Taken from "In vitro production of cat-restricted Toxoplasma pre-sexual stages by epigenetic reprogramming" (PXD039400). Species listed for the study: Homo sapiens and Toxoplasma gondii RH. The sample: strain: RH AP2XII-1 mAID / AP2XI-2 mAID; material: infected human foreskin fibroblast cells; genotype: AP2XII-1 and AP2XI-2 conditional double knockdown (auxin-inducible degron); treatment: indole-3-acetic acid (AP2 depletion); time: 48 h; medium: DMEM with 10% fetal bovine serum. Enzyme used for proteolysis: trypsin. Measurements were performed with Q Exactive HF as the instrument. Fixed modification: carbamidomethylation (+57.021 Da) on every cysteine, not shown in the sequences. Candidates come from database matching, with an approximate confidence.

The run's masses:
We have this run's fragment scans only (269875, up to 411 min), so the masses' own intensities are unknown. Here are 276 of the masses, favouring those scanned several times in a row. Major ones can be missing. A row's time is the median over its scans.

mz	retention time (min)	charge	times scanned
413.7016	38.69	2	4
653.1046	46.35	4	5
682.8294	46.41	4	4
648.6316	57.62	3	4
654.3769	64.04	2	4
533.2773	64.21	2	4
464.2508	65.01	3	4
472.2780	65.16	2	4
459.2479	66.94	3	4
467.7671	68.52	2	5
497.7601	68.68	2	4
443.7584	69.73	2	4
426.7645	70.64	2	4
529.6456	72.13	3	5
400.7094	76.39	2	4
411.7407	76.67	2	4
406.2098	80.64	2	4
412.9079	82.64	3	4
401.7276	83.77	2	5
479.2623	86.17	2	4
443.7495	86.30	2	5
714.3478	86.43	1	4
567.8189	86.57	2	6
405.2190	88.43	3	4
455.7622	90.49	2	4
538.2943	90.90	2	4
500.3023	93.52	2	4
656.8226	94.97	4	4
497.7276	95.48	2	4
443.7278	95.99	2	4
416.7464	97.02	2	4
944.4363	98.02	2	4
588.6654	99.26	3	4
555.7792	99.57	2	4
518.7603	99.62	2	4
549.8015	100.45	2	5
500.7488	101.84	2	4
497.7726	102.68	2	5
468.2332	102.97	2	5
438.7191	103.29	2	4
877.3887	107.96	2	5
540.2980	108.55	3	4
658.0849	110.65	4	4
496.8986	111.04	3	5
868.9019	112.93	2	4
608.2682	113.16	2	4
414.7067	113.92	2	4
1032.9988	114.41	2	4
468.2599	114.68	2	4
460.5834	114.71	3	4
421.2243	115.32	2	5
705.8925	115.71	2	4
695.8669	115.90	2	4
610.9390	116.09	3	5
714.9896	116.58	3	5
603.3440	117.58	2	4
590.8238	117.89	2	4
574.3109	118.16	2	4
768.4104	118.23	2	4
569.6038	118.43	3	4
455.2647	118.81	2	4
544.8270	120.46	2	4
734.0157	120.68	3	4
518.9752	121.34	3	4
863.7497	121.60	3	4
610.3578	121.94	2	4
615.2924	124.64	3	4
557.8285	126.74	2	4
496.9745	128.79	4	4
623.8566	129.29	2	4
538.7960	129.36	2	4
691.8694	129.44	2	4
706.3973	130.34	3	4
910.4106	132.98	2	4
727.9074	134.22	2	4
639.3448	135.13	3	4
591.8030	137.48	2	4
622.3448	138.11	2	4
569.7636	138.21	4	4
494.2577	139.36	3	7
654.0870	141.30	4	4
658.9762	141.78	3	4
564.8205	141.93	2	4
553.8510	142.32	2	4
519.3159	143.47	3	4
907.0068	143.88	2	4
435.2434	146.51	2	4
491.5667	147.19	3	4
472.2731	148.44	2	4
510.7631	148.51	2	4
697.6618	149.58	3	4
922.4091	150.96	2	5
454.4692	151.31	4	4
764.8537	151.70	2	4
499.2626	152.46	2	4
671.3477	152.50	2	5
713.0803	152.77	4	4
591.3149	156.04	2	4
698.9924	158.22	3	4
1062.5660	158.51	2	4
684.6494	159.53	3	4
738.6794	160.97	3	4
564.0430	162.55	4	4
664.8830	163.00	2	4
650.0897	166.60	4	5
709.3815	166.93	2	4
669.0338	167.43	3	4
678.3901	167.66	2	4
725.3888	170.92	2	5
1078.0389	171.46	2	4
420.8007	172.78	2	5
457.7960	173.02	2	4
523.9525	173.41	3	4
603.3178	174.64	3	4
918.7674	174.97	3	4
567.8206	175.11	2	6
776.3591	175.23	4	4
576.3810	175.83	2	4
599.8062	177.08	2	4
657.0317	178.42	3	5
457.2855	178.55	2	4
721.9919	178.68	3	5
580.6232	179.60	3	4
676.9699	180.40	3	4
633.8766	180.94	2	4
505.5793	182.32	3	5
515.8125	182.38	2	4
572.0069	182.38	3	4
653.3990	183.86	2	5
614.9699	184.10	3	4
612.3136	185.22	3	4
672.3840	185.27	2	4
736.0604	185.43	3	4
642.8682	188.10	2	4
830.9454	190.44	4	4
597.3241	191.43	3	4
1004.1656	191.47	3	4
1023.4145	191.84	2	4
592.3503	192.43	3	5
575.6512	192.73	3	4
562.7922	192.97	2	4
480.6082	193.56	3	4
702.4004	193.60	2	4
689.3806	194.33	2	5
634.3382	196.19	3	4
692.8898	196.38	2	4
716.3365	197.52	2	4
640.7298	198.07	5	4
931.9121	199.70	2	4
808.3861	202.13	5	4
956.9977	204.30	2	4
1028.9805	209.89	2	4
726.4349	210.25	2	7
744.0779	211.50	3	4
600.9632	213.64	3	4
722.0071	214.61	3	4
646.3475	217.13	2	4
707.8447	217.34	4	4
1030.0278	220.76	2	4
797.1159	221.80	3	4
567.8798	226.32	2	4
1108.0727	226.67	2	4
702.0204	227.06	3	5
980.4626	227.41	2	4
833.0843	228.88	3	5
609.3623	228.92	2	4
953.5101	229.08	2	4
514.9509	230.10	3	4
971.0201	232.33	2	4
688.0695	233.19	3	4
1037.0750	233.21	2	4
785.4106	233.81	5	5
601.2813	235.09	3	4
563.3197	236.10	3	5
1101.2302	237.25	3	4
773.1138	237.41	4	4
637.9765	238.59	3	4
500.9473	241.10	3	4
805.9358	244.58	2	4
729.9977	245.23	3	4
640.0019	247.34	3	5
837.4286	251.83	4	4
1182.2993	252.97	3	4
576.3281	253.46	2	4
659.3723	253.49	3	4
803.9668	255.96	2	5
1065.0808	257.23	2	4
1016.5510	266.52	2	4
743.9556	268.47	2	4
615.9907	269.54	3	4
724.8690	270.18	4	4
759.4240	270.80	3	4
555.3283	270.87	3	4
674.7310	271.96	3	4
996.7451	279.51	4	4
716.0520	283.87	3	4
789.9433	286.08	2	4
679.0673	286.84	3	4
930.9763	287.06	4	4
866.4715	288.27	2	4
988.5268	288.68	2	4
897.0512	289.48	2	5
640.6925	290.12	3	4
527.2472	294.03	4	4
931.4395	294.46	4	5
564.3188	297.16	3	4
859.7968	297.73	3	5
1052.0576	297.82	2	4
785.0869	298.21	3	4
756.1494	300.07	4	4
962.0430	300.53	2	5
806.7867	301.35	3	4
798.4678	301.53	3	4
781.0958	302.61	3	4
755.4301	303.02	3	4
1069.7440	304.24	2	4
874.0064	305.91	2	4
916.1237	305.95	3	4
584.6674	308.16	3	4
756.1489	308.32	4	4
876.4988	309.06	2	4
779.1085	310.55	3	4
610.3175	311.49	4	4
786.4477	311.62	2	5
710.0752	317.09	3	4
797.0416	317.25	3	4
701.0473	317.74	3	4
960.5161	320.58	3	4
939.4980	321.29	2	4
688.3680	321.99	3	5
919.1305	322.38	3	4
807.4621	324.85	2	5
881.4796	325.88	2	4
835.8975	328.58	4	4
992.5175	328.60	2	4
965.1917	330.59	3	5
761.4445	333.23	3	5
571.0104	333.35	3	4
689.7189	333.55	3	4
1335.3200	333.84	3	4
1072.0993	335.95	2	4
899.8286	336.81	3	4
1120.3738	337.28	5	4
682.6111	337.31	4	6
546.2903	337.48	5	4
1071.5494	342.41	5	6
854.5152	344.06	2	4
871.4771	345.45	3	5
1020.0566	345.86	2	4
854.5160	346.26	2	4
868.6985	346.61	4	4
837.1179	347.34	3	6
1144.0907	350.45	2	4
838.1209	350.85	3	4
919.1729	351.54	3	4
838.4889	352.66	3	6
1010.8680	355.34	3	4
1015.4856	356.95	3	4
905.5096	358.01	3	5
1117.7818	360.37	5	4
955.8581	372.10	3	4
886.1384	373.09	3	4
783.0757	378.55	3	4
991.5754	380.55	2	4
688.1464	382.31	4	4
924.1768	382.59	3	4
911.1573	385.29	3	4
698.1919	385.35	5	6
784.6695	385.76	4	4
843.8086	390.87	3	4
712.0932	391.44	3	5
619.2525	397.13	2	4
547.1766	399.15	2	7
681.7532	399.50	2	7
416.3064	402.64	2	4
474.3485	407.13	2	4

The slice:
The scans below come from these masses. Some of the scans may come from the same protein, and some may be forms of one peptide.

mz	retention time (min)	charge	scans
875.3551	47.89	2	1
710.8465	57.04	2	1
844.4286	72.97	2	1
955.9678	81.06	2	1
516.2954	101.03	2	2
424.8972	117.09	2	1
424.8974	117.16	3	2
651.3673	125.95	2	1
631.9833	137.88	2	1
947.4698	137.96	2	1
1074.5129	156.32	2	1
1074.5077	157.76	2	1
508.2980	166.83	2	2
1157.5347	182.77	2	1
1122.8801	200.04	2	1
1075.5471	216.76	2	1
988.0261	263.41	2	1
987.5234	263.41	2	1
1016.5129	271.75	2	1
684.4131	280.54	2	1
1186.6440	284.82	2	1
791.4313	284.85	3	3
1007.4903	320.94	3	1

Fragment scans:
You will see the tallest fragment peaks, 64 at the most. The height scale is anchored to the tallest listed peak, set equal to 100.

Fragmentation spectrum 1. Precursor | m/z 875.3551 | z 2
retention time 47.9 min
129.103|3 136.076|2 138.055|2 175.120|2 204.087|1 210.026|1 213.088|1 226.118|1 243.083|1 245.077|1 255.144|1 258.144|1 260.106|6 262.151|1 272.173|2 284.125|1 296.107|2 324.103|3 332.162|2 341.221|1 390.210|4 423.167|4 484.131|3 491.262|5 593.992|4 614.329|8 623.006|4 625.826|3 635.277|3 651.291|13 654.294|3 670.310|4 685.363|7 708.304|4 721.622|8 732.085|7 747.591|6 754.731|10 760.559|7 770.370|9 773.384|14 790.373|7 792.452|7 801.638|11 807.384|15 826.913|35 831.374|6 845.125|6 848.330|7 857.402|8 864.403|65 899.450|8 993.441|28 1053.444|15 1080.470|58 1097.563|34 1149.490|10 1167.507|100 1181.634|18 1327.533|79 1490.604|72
Best hit: VCYCSSEGGVCTGASR
Est. probability: 99%
Other possibilities: none
Interpreted peaks:
136.076 imm(Y)
175.120 y1
260.106 b2
262.151 y2
296.107 int CY-CO
324.103 int CY
390.210 y4
423.167 b3
484.131 int CYC
491.262 y5
651.291 y6
807.384 y8
864.403 y9
993.441 y10
1080.470 y11
1149.490 y12-H2O
1167.507 y12
1327.533 y13
1490.604 y14

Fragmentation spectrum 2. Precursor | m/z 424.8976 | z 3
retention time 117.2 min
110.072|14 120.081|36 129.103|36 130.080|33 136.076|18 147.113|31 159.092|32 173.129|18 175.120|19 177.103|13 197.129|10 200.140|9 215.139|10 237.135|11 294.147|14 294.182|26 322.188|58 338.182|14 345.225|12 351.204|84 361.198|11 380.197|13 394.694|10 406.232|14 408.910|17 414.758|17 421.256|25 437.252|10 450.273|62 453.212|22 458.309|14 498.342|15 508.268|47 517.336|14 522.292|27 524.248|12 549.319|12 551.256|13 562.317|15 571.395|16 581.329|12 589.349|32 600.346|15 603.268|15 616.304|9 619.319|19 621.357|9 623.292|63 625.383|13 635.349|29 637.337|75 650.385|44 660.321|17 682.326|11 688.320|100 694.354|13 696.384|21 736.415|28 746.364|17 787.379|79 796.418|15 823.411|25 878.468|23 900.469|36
Best hit: LAHVTDWVGFK
Est. probability: 99%
Other possibilities: none
Interpreted peaks:
110.072 imm(H)
120.081 imm(F)
129.103 y1-H2O
147.113 y1
159.092 imm(W)
294.182 y2
322.188 b3
338.182 int HVT
351.204 y3
421.256 b4
450.273 y4
453.212 int HVTD
619.319 b6-H2O
637.337 b6
823.411 b7

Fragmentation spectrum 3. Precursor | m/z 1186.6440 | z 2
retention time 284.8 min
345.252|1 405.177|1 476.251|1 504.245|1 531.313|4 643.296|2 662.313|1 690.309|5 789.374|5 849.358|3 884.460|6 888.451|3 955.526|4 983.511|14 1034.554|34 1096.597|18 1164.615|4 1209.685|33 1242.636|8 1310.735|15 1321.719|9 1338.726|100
Best hit: ELRDELQVLLEPGSYVGEVVK
Est. probability: 90%
Other possibilities: none
Interpreted peaks:
345.252 y3
405.177 int PGSY
504.245 int PGSYV
531.313 y5
643.296 b5
884.460 b7
955.526 a8
983.511 b8
1034.554 y10
1096.597 b9
1209.685 b10
1310.735 a11
1321.719 b11-NH3
1338.726 b11

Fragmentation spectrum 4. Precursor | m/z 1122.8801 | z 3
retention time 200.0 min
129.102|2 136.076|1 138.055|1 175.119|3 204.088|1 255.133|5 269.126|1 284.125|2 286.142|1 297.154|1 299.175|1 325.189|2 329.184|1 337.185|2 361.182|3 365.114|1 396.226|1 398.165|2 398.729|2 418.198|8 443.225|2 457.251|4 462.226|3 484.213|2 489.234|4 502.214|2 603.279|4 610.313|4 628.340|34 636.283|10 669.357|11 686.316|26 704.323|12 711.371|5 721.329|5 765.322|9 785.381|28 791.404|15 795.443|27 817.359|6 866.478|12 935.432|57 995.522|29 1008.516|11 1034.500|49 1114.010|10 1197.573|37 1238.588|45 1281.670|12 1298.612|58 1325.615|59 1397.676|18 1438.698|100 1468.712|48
Best hit: GPVADKTPLESSSGEDIDVAVTYVGLESSDEAK as its M+1 isotope
Est. probability: 90%
Other possibilities: none
Interpreted peaks:
129.102 y1-H2O
136.076 imm(Y)
286.142 int VAD
325.189 b4
329.184 y3-H2O
462.226 y4
636.283 y6
669.357 b7
765.322 y7
935.432 y9
1034.500 y10
1197.573 y11
1298.612 y12
1397.676 y13
1468.712 y14

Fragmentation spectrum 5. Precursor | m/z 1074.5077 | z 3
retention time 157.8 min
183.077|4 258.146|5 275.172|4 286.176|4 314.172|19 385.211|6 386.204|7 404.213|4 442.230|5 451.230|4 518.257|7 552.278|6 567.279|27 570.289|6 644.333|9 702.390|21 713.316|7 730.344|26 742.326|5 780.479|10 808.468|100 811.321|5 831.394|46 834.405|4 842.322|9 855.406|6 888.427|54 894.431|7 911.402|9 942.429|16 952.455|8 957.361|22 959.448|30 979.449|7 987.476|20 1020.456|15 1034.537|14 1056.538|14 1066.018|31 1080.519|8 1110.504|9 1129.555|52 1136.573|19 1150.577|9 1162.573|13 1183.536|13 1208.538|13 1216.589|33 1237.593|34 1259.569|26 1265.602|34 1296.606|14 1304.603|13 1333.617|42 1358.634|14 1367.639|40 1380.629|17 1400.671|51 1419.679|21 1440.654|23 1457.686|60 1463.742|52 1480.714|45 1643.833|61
Best hit: (ac)-SALAGPLRPPCATEGEDGPSSGLQTYYEQK
Est. probability: 99%
Other possibilities: none
Interpreted peaks:
183.077 b2-H2O
258.146 y2-NH3
275.172 y2
286.176 a3
314.172 b3
385.211 b4
386.204 y3-H2O
404.213 y3
442.230 b5
567.279 y4
570.289 int PSSGLQ
713.316 y5-NH3
730.344 y5
780.479 a8
808.468 b8
831.394 y6
942.429 y7-NH3
959.448 y7
1129.555 y9
1216.589 y10
1237.593 b25-H2O++
1333.617 y24-NH3++
1400.671 y12
1440.654 y13-NH3
1457.686 y13
1463.742 b14

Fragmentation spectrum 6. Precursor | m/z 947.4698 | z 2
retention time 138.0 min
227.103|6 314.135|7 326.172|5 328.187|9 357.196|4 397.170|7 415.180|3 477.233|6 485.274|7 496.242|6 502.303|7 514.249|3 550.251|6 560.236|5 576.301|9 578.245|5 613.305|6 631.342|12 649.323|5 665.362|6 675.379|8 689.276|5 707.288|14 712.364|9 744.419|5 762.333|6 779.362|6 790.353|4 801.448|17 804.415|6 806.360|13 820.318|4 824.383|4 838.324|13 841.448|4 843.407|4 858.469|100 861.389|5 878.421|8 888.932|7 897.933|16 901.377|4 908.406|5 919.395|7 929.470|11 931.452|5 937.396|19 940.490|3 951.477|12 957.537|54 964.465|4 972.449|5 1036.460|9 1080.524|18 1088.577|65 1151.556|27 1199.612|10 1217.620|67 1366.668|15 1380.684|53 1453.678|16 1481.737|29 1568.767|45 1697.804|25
Best hit: VPESTYEMVGGLEQQVK
Est. probability: 99%
Other possibilities: none
Interpreted peaks:
227.103 int PE
314.135 int PES
326.172 b3
415.180 int PEST
485.274 y4-NH3
496.242 b5-H2O
502.303 y4
514.249 b5
578.245 int PESTY
631.342 y5
707.288 int PESTYE
744.419 y6
801.448 y7
806.360 b7
841.448 y8-NH3
858.469 y8
888.932 y16-H2O++
897.933 y16++
919.395 b8-H2O
937.396 b8
957.537 y9
1036.460 b9
1088.577 y10
1199.612 y11-H2O
1217.620 y11
1380.684 y12
1481.737 y13
1568.767 y14
1697.804 y15
Looks chimeric with: LVDLSSQAEFEVVDSQK [z=2] - b3 328.187, y4 477.233, y5 576.301, y7 804.415, y8 951.477, y9 1080.524, y10 1151.556, y13 1453.678

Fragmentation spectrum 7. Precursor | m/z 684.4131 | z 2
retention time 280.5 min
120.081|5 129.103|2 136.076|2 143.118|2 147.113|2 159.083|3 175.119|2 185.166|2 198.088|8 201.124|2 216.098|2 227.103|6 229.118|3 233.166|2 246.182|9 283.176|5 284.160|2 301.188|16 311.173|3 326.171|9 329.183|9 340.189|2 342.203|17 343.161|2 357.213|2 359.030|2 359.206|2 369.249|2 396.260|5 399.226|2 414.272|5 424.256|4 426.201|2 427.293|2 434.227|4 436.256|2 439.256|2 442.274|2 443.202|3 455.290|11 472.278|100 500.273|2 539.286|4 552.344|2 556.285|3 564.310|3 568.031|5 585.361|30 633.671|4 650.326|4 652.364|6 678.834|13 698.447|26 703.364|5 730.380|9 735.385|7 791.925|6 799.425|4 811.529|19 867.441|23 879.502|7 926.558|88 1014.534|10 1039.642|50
Best hit: GTGLIDILLPEVK
Est. probability: 99%
Other possibilities: none
Interpreted peaks:
129.103 y1-H2O
147.113 y1
198.088 b3-H2O
201.124 int ID-CO
216.098 b3
227.103 int PE
229.118 int ID
246.182 y2
301.188 a4
311.173 b4-H2O
326.171 int PEV
329.183 b4
340.189 int LPE
342.203 int LID
357.213 y3-H2O
399.226 int GLID
424.256 b5-H2O
439.256 int LPEV
455.290 int LIDI
472.278 y4
539.286 b6-H2O
585.361 y5
652.364 b7-H2O
698.447 y6
811.529 y7
926.558 y8
1039.642 y9

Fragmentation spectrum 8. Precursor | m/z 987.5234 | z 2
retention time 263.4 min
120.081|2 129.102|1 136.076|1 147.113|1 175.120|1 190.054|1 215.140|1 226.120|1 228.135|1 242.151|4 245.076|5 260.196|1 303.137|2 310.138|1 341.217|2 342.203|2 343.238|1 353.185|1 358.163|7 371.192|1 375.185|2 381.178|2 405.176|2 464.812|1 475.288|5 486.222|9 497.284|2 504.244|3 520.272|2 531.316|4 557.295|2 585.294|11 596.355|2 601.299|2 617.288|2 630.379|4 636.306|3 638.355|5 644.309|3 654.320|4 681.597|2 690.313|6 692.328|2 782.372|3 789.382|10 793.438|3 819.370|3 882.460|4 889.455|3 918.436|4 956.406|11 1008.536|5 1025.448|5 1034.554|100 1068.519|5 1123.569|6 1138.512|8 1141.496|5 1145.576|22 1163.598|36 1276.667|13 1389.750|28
Relative to scan 3, the neutral mass is about 398.24 Da lighter. Recurring here: that scan's y5 and y10. Moved by the same mass: that scan's b7 to 486.222 (b4 here).
Best hit: DELQVLLEPGSYVGEVVK
Est. probability: 99%
Other possibilities: none
Interpreted peaks:
129.102 y1-H2O
136.076 imm(Y)
147.113 y1
228.135 int QV
242.151 int LQ
245.076 b2
341.217 int LQV
353.185 int ELQ-H2O
358.163 b3
371.192 int ELQ
405.176 int PGSY
486.222 b4
504.244 int PGSYV
531.316 y5
557.295 a5
585.294 b5
630.379 y6
793.438 y7
1034.554 y10
1145.576 y11-H2O
1163.598 y11
1276.667 y12
1389.750 y13

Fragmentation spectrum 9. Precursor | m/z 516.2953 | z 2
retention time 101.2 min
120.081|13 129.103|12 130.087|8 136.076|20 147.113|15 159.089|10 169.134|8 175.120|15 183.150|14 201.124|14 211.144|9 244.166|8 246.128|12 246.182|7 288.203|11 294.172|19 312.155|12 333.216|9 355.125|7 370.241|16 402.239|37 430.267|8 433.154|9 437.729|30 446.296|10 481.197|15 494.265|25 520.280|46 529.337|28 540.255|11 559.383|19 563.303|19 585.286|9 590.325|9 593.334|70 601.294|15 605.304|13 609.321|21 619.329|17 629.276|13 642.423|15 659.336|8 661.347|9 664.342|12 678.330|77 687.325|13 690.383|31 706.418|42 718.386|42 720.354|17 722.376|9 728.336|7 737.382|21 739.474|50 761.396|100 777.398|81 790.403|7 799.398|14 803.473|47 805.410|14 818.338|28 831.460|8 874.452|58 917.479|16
Best hit: IDPLVSLM(ox)K
Est. probability: 99%
Other possibilities: none
Interpreted peaks:
129.103 y1-H2O
130.087 y1-NH3
147.113 y1
201.124 a2
370.241 y7-CH4SO++
402.239 y7++
430.267 y4-CH4SO
494.265 y4
529.337 y5-CH4SO
593.334 y5
642.423 y6-CH4SO
706.418 y6
739.474 y7-CH4SO
803.473 y7
Looks chimeric with: ASPVDMWVK [z=2] - y2 246.182, y4 563.303, y5 678.330, y6 777.398, y7 874.452

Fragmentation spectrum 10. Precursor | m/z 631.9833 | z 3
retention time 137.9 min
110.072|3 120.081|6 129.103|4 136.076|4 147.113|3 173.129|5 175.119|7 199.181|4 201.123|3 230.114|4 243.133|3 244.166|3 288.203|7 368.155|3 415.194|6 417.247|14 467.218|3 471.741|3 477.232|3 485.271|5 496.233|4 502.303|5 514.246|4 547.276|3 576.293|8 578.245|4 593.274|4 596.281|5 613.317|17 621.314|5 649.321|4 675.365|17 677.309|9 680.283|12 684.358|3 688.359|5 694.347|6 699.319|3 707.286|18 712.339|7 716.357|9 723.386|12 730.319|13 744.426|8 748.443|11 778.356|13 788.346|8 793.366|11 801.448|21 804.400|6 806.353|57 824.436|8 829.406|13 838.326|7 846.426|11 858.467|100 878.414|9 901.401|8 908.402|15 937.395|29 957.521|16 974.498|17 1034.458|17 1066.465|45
The same neutral mass as scan 6, in a different charge state and at about the same time. The peaks in common include scan 6's b5, b7, b8, y4, y6, y7, y8 and y9.
Best hit: VPESTYEMVGGLEQQVK
Est. probability: 99%
Other possibilities: none
Interpreted peaks:
129.103 y1-H2O
136.076 imm(Y)
147.113 y1
485.271 y4-NH3
496.233 b5-H2O
502.303 y4
514.246 b5
578.245 int PESTY
649.321 a6
677.309 b6
707.286 int PESTYE
744.426 y6
778.356 a7
788.346 b7-H2O
801.448 y7
806.353 b7
858.467 y8
937.395 b8
957.521 y9

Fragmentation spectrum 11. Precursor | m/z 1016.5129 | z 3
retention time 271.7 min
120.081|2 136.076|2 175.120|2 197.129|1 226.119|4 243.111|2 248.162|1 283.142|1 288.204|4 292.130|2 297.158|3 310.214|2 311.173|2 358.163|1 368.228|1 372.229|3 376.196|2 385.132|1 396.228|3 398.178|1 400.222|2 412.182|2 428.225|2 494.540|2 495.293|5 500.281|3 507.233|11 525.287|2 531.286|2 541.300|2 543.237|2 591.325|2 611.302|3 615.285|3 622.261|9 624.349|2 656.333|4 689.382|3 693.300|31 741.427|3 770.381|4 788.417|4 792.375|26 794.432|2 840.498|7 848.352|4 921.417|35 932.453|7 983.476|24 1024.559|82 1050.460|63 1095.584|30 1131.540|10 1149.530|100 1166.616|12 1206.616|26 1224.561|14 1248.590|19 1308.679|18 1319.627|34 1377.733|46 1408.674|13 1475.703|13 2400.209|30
Best hit: ALGDAIGEEQGLSFYQTTAAPWLQPDIR
Est. probability: 75%
Other possibilities: none of these, probability 25%
Interpreted peaks:
120.081 imm(F)
136.076 imm(Y)
175.120 y1
288.204 y2
500.281 y4
541.300 b6
741.427 y6
1024.559 y8
1095.584 y9
1224.561 b13-NH3

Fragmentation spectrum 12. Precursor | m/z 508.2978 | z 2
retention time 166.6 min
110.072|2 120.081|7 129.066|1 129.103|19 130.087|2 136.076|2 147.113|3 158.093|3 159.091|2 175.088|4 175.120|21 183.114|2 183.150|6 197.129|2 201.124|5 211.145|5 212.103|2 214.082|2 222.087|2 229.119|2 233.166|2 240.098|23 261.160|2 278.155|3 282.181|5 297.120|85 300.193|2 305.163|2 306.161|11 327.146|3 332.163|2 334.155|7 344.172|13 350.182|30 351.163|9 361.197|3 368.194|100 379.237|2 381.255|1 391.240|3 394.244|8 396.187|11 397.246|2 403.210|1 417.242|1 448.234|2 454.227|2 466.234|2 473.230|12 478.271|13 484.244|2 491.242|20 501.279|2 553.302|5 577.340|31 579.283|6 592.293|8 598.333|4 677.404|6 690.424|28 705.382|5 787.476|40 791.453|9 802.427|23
Relative to scan 9, this peptide measures about 16.00 Da lighter. Recurring here: that scan's y1. Moved by the same mass, divided by the ion's charge: that scan's y4 to 478.271, y5 to 577.340, y6 to 690.424, y7 to 787.476, y7++ to 394.244.
Best hit: IDPLVSLMK
Est. probability: 99%
Other possibilities: none
Interpreted peaks:
129.103 y1-H2O
130.087 y1-NH3
147.113 y1
201.124 a2
229.119 b2
278.155 y2
282.181 int LVS-H2O
300.193 int LVS
332.163 int SLM
391.240 y3
394.244 y7++
397.246 int PLVS
478.271 y4
577.340 y5
690.424 y6
787.476 y7

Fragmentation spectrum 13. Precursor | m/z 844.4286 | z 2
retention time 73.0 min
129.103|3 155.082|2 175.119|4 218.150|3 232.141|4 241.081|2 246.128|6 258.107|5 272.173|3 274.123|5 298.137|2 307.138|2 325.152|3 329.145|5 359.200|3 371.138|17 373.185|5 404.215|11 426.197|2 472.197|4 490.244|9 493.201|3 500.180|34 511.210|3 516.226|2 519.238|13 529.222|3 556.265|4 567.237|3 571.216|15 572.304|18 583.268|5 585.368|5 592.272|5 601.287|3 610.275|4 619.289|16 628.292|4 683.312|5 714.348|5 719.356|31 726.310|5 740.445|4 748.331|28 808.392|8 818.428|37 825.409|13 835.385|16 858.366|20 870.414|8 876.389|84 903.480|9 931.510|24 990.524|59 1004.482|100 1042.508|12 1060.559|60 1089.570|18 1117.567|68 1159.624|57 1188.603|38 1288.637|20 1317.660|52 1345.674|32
Best hit: GPSTGEVEIVTVDGEAK
Est. probability: 99%
Other possibilities: none
Interpreted peaks:
129.103 y1-H2O
155.082 b2
218.150 y2
258.107 int GEA
325.152 b4-H2O
404.215 y4
511.210 b6-H2O
519.238 y5
529.222 b6
601.287 y6-NH3
610.275 b7-H2O
628.292 b7
719.356 y7
818.428 y8
870.414 b9
931.510 y9
1060.559 y10
1159.624 y11
1345.674 y13

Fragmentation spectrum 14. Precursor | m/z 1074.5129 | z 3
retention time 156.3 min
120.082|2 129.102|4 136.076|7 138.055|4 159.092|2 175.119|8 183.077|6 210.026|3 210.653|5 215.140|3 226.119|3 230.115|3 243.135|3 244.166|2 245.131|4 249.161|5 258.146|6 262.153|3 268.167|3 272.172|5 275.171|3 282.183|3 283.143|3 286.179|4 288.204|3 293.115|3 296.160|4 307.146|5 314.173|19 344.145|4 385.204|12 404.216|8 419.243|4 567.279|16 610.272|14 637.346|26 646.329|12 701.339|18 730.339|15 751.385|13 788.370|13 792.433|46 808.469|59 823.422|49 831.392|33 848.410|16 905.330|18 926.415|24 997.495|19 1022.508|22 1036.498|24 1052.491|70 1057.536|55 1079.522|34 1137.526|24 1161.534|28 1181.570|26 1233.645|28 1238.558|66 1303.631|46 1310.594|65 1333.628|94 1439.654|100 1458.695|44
The same precursor as scan 5. Recurring here: that scan's b3, b4, b8, y2, y3, y4, y5 and y6.
Best hit: (ac)-SALAGPLRPPCATEGEDGPSSGLQTYYEQK
Est. probability: 90%
Other possibilities: none
Interpreted peaks:
129.102 y1-H2O
136.076 imm(Y)
183.077 b2-H2O
226.119 int AGP
258.146 y2-NH3
268.167 int GPL
275.171 y2
286.179 a3
296.160 b3-H2O
314.173 b3
385.204 b4
404.216 y3
567.279 y4
730.339 y5
808.469 b8
831.392 y6
1233.645 b12
1303.631 y11
1333.628 y24-NH3++

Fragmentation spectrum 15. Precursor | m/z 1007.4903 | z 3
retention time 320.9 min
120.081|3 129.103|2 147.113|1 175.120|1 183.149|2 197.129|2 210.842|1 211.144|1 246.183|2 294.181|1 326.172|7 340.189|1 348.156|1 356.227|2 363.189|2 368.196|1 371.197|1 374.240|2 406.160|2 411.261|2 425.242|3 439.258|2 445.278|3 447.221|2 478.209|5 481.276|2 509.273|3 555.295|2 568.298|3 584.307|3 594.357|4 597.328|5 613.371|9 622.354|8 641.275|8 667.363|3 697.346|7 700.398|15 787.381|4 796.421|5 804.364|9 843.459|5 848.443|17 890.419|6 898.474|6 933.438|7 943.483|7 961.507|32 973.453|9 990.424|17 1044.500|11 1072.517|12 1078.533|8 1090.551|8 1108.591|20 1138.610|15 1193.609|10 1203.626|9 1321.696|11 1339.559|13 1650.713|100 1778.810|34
Best hit: VPLDLEEFEAVKPTLFSDWYYDSEK
Est. probability: 99%
Other possibilities: none
Interpreted peaks:
120.081 imm(F)
129.103 y1-H2O
147.113 y1
183.149 int PL-CO
197.129 b2
211.144 int PL
326.172 int PLD
348.156 int FEA
363.189 y3
406.160 int EEF
425.242 b4
439.258 int PLDL
447.221 int FEAV
478.209 y4
568.298 int PLDLE
641.275 y5
667.363 b6
697.346 int PLDLEE
796.421 b7
943.483 b8
990.424 y7
1072.517 b9
1339.559 y10
1650.713 y13
1778.810 y14

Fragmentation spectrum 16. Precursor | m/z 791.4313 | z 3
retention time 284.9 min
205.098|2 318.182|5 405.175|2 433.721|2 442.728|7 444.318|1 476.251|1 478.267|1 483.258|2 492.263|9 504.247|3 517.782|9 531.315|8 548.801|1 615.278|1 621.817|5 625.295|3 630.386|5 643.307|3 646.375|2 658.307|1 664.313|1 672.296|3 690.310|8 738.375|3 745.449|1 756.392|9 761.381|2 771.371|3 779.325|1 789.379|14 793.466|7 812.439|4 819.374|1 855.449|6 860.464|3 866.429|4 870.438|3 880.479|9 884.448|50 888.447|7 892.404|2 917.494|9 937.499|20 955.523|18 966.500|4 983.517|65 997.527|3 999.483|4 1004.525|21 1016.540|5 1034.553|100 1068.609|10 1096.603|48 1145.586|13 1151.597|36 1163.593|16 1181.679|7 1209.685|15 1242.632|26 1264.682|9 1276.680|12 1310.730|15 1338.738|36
The same neutral mass as scan 3, in a different charge state and at about the same time. Shared peaks include that scan's b5, b7, b8, b9, b10, b11, y5 and y10.
Best hit: ELRDELQVLLEPGSYVGEVVK
Est. probability: 99%
Other possibilities: none
Interpreted peaks:
405.175 int PGSY
433.721 b7-H2O++
442.728 b7++
483.258 b8-H2O++
492.263 b8++
504.247 int PGSYV
517.782 y10++
531.315 y5
548.801 b9++
625.295 b5-H2O
630.386 y6
643.307 b5
738.375 b6-H2O
756.392 b6
880.479 y8
884.448 b7
937.499 y9
955.523 a8
966.500 b8-NH3
983.517 b8
1016.540 y10-H2O
1034.553 y10
1068.609 a9
1096.603 b9
1145.586 y11-H2O
1163.593 y11
1209.685 b10
1276.680 y12
1310.730 a11
1338.738 b11

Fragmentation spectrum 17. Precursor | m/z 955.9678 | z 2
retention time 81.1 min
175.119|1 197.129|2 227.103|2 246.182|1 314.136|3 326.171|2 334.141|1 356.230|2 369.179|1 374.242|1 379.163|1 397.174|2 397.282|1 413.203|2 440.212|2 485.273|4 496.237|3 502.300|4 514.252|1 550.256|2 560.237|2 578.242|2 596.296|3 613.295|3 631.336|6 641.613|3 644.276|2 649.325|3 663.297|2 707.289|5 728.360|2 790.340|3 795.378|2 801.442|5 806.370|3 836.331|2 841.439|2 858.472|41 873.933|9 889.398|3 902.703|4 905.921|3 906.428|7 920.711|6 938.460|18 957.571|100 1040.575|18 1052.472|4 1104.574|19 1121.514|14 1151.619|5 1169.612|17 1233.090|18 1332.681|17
Best hit: VPESTYEM(ox)VGGLEQQVK as its M+1 isotope
Est. probability: 99%
Other possibilities: none
Interpreted peaks:
197.129 b2
246.182 y2
314.136 int PES
326.171 b3
356.230 y3-H2O
374.242 y3
413.203 b4
485.273 y4-NH3
496.237 b5-H2O
502.300 y4
514.252 b5
631.336 y5
707.289 int PESTYE
801.442 y7
806.370 b7
841.439 y8-NH3
858.472 y8
873.933 y16-CH4SO++
889.398 b8-CH4SO
905.921 y16++
906.428 y16++ isotope
1040.575 y10-CH4SO
1052.472 b9
1104.574 y10
1169.612 y11-CH4SO
1332.681 y12-CH4SO

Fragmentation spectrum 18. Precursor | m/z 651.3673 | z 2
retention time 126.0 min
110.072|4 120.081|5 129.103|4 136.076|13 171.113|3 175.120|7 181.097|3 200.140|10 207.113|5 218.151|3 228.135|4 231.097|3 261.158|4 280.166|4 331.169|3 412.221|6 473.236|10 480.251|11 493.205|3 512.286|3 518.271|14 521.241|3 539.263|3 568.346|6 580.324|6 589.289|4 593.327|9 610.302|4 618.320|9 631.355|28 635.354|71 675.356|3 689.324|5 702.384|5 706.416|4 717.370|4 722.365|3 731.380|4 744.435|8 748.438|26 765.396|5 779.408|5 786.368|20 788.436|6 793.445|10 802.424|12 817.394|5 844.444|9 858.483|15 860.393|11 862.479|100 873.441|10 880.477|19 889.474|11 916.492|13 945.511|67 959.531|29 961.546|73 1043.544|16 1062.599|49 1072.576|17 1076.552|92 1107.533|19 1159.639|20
Best hit: AAPTVNLPSLYR
Est. probability: 99%
Other possibilities: none
Interpreted peaks:
136.076 imm(Y)
175.120 y1
412.221 int PTVN
580.324 y10++
618.320 y5-NH3
635.354 y5
748.438 y6
862.479 y7
961.546 y8
1062.599 y9
1159.639 y10
Looks chimeric with: NIMSNLISGQAR [z=2] - b2 228.135, y5 518.271, y6 631.355, y7 744.435, y8 858.483, y9 945.511, y10 1076.552

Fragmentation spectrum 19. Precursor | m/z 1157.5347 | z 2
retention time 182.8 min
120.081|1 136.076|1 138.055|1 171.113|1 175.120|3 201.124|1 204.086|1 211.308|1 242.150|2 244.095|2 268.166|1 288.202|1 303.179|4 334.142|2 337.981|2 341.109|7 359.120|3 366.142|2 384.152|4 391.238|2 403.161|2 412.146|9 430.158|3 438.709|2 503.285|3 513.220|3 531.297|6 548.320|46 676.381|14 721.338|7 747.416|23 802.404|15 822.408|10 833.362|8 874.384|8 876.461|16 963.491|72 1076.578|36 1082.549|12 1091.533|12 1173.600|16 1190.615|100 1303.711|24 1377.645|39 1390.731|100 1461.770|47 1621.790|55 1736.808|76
Best hit: ENDAFDCASLNLSEAQPYLR as its M+1 isotope
Est. probability: 99%
Other possibilities: none
Interpreted peaks:
120.081 imm(F)
136.076 imm(Y)
175.120 y1
201.124 int SL
244.095 b2
288.202 y2
334.142 int DAF
341.109 b3-H2O
359.120 b3
412.146 b4-H2O
430.158 b4
531.297 y4-NH3
548.320 y4
676.381 y5
747.416 y6
802.404 y14-H2O++
876.461 y7
963.491 y8
1076.578 y9
1173.600 y10-NH3
1190.615 y10
1303.711 y11
1390.731 y12
1461.770 y13
1621.790 y14
1736.808 y15

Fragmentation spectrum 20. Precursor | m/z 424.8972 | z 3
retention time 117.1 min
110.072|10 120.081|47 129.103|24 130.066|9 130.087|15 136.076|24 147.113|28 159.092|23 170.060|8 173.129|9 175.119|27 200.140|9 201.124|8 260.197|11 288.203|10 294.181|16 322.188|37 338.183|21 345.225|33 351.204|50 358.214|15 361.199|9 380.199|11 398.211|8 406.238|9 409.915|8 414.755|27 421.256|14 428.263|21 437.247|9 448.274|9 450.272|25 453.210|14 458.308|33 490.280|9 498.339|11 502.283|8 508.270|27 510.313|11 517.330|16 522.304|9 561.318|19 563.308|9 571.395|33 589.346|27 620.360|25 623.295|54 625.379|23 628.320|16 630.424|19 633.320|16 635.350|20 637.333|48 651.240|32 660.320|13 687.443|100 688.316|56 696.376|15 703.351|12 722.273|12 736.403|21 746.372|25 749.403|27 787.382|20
Same precursor as scan 2 and at about the same time. Shared peaks include that scan's b3, b4, b6, y1, y2, y3 and y4.
Best hit: LAHVTDWVGFK
Est. probability: 99%
Other possibilities: none
Interpreted peaks:
110.072 imm(H)
120.081 imm(F)
129.103 y1-H2O
130.087 y1-NH3
147.113 y1
159.092 imm(W)
294.181 y2
322.188 b3
338.183 int HVT
351.204 y3
421.256 b4
450.272 y4
453.210 int HVTD
522.304 b5
637.333 b6

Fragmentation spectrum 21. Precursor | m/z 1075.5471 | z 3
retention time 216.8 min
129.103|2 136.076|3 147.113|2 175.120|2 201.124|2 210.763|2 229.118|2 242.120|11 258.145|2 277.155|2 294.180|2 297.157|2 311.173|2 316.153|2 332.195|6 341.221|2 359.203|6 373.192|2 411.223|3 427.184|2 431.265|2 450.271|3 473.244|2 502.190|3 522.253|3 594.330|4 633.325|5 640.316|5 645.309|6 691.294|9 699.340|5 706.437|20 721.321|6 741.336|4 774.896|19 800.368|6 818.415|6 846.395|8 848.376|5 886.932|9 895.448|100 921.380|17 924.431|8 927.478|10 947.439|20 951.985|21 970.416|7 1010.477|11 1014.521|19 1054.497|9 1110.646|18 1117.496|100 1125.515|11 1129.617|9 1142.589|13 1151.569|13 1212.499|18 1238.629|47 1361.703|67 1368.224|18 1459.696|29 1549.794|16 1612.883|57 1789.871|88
Best hit: LVQNFESEVLYIPGSPNVSHSYVAYVGQK
Est. probability: 99%
Other possibilities: none
Interpreted peaks:
129.103 y1-H2O
136.076 imm(Y)
147.113 y1
201.124 int EV-CO
229.118 int EV
258.145 y2-NH3
277.155 int LY
311.173 int PNV
316.153 int SEV
332.195 y3
341.221 b3
431.265 y4
594.330 y5
774.896 y14++
818.415 b7
886.932 y17-NH3++
895.448 y17++
927.478 y8
947.439 b8
951.985 y18++
1014.521 y9
1142.589 b10-NH3
1151.569 y10
1238.629 y11
1789.871 y17

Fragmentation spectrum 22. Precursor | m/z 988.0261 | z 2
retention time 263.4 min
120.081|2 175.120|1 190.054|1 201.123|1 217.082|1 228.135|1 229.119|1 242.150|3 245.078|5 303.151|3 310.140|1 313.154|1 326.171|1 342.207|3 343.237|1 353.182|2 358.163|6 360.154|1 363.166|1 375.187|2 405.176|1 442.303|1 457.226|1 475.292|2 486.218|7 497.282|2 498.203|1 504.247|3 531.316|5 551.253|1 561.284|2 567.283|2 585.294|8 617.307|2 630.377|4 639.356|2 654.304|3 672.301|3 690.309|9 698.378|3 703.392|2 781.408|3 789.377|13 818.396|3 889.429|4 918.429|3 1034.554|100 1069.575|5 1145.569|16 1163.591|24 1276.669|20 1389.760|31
Best hit: DELQVLLEPGSYVGEVVK as its M+1 isotope
Est. probability: 99%
Other possibilities: none
Interpreted peaks:
201.123 int EV-CO
217.082 a2
228.135 int QV
229.119 int EV
242.150 int LQ
245.078 b2
358.163 b3
405.176 int PGSY
486.218 b4
504.247 int PGSYV
531.316 y5
567.283 b5-H2O
585.294 b5
630.377 y6
698.378 b6
1034.554 y10
1145.569 y11-H2O
1163.591 y11
1276.669 y12
1389.760 y13

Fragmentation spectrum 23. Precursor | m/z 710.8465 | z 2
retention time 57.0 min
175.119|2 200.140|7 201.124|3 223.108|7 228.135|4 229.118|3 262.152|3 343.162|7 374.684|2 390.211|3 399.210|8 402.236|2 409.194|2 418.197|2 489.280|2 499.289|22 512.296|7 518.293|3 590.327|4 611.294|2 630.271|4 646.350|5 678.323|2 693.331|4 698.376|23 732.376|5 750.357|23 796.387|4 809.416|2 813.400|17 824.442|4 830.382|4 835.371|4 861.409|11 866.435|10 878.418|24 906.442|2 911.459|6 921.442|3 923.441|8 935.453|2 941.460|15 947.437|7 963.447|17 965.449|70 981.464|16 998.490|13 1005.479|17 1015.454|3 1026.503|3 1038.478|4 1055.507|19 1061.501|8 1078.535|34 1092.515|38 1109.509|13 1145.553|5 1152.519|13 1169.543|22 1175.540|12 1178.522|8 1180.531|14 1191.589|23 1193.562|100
Best hit: NIDLSQCTVNTR
Est. probability: 99%
Other possibilities: none
Interpreted peaks:
175.119 y1
200.140 a2
201.124 int LS
228.135 b2
229.118 int ID
343.162 b3
390.211 y3
489.280 y4
590.327 y5
750.357 y6
878.418 y7
947.437 y8-H2O
965.449 y8
1061.501 y9-NH3
1078.535 y9
1175.540 y10-H2O
1193.562 y10
Looks chimeric with: SYNNQDWLHSR [z=2] - y2 262.152, y3 399.210, y4 512.296, y5 698.376, y6 813.400, y7 941.460, y8 1055.507, y9 1169.543

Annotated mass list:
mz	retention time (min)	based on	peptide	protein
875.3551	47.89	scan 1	VCYCSSEGGVCTGASR	TGRH88_015880
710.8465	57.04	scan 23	NIDLSQCTVNTR	26S protease regulatory subunit 8, putative (B9PKJ6)
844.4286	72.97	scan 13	GPSTGEVEIVTVDGEAK	TGRH88_015880
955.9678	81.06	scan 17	VPESTYEM(ox)VGGLEQQVK as its M+1 isotope	26S protease regulatory subunit 8, putative (B9PKJ6)
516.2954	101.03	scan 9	IDPLVSLM(ox)K	26S protease regulatory subunit 8, putative (B9PKJ6)
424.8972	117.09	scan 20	LAHVTDWVGFK	TGRH88_015880
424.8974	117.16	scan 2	LAHVTDWVGFK	TGRH88_015880
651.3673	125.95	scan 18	AAPTVNLPSLYR	TGRH88_015880
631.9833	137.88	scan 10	VPESTYEMVGGLEQQVK	26S protease regulatory subunit 8, putative (B9PKJ6)
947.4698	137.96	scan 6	VPESTYEMVGGLEQQVK	26S protease regulatory subunit 8, putative (B9PKJ6)
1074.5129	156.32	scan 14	(ac)-SALAGPLRPPCATEGEDGPSSGLQTYYEQK	26S protease regulatory subunit 8, putative (B9PKJ6)
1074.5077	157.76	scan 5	(ac)-SALAGPLRPPCATEGEDGPSSGLQTYYEQK	26S protease regulatory subunit 8, putative (B9PKJ6)
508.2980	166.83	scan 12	IDPLVSLMK	26S protease regulatory subunit 8, putative (B9PKJ6)
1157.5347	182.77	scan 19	ENDAFDCASLNLSEAQPYLR as its M+1 isotope	TGRH88_015880
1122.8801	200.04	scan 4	GPVADKTPLESSSGEDIDVAVTYVGLESSDEAK as its M+1 isotope	TGRH88_015880
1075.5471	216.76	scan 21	LVQNFESEVLYIPGSPNVSHSYVAYVGQK	TGRH88_015880
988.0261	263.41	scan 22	DELQVLLEPGSYVGEVVK as its M+1 isotope	26S protease regulatory subunit 8, putative (B9PKJ6)
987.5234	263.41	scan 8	DELQVLLEPGSYVGEVVK	26S protease regulatory subunit 8, putative (B9PKJ6)
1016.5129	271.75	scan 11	ALGDAIGEEQGLSFYQTTAAPWLQPDIR (uncertain)	TGRH88_015880, if the peptide is right
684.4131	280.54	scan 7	GTGLIDILLPEVK	TGRH88_015880
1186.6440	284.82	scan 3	ELRDELQVLLEPGSYVGEVVK	26S protease regulatory subunit 8, putative (B9PKJ6)
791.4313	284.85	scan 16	ELRDELQVLLEPGSYVGEVVK	26S protease regulatory subunit 8, putative (B9PKJ6)
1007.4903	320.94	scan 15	VPLDLEEFEAVKPTLFSDWYYDSEK	TGRH88_015880

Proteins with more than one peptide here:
- Scans 1, 2, 4, 7, 13, 15, 18, 19, 20 and 21: 9 peptides of Cysteine repeat modular protein B (TGRH88_015880, A0A7J6KC99, Toxoplasma gondii). These scans cover residues 4311-4343, 4357-4376, 4512-4522, 4670-4685, 4697-4713, 4806-4817, 4885-4913, 5822-5834 and 7066-7090 of its 7603 residues. Scan 11 may belong here too.
- Scans 3, 5, 6, 8, 9, 10, 12, 14, 16, 17, 22 and 23: 6 peptides of 26S protease regulatory subunit 8, putative (BN1205_073480, B9PKJ6, Toxoplasma gondii). These scans cover residues 2-31, 62-82, 106-117, 135-143 and 147-163 of its 409 residues.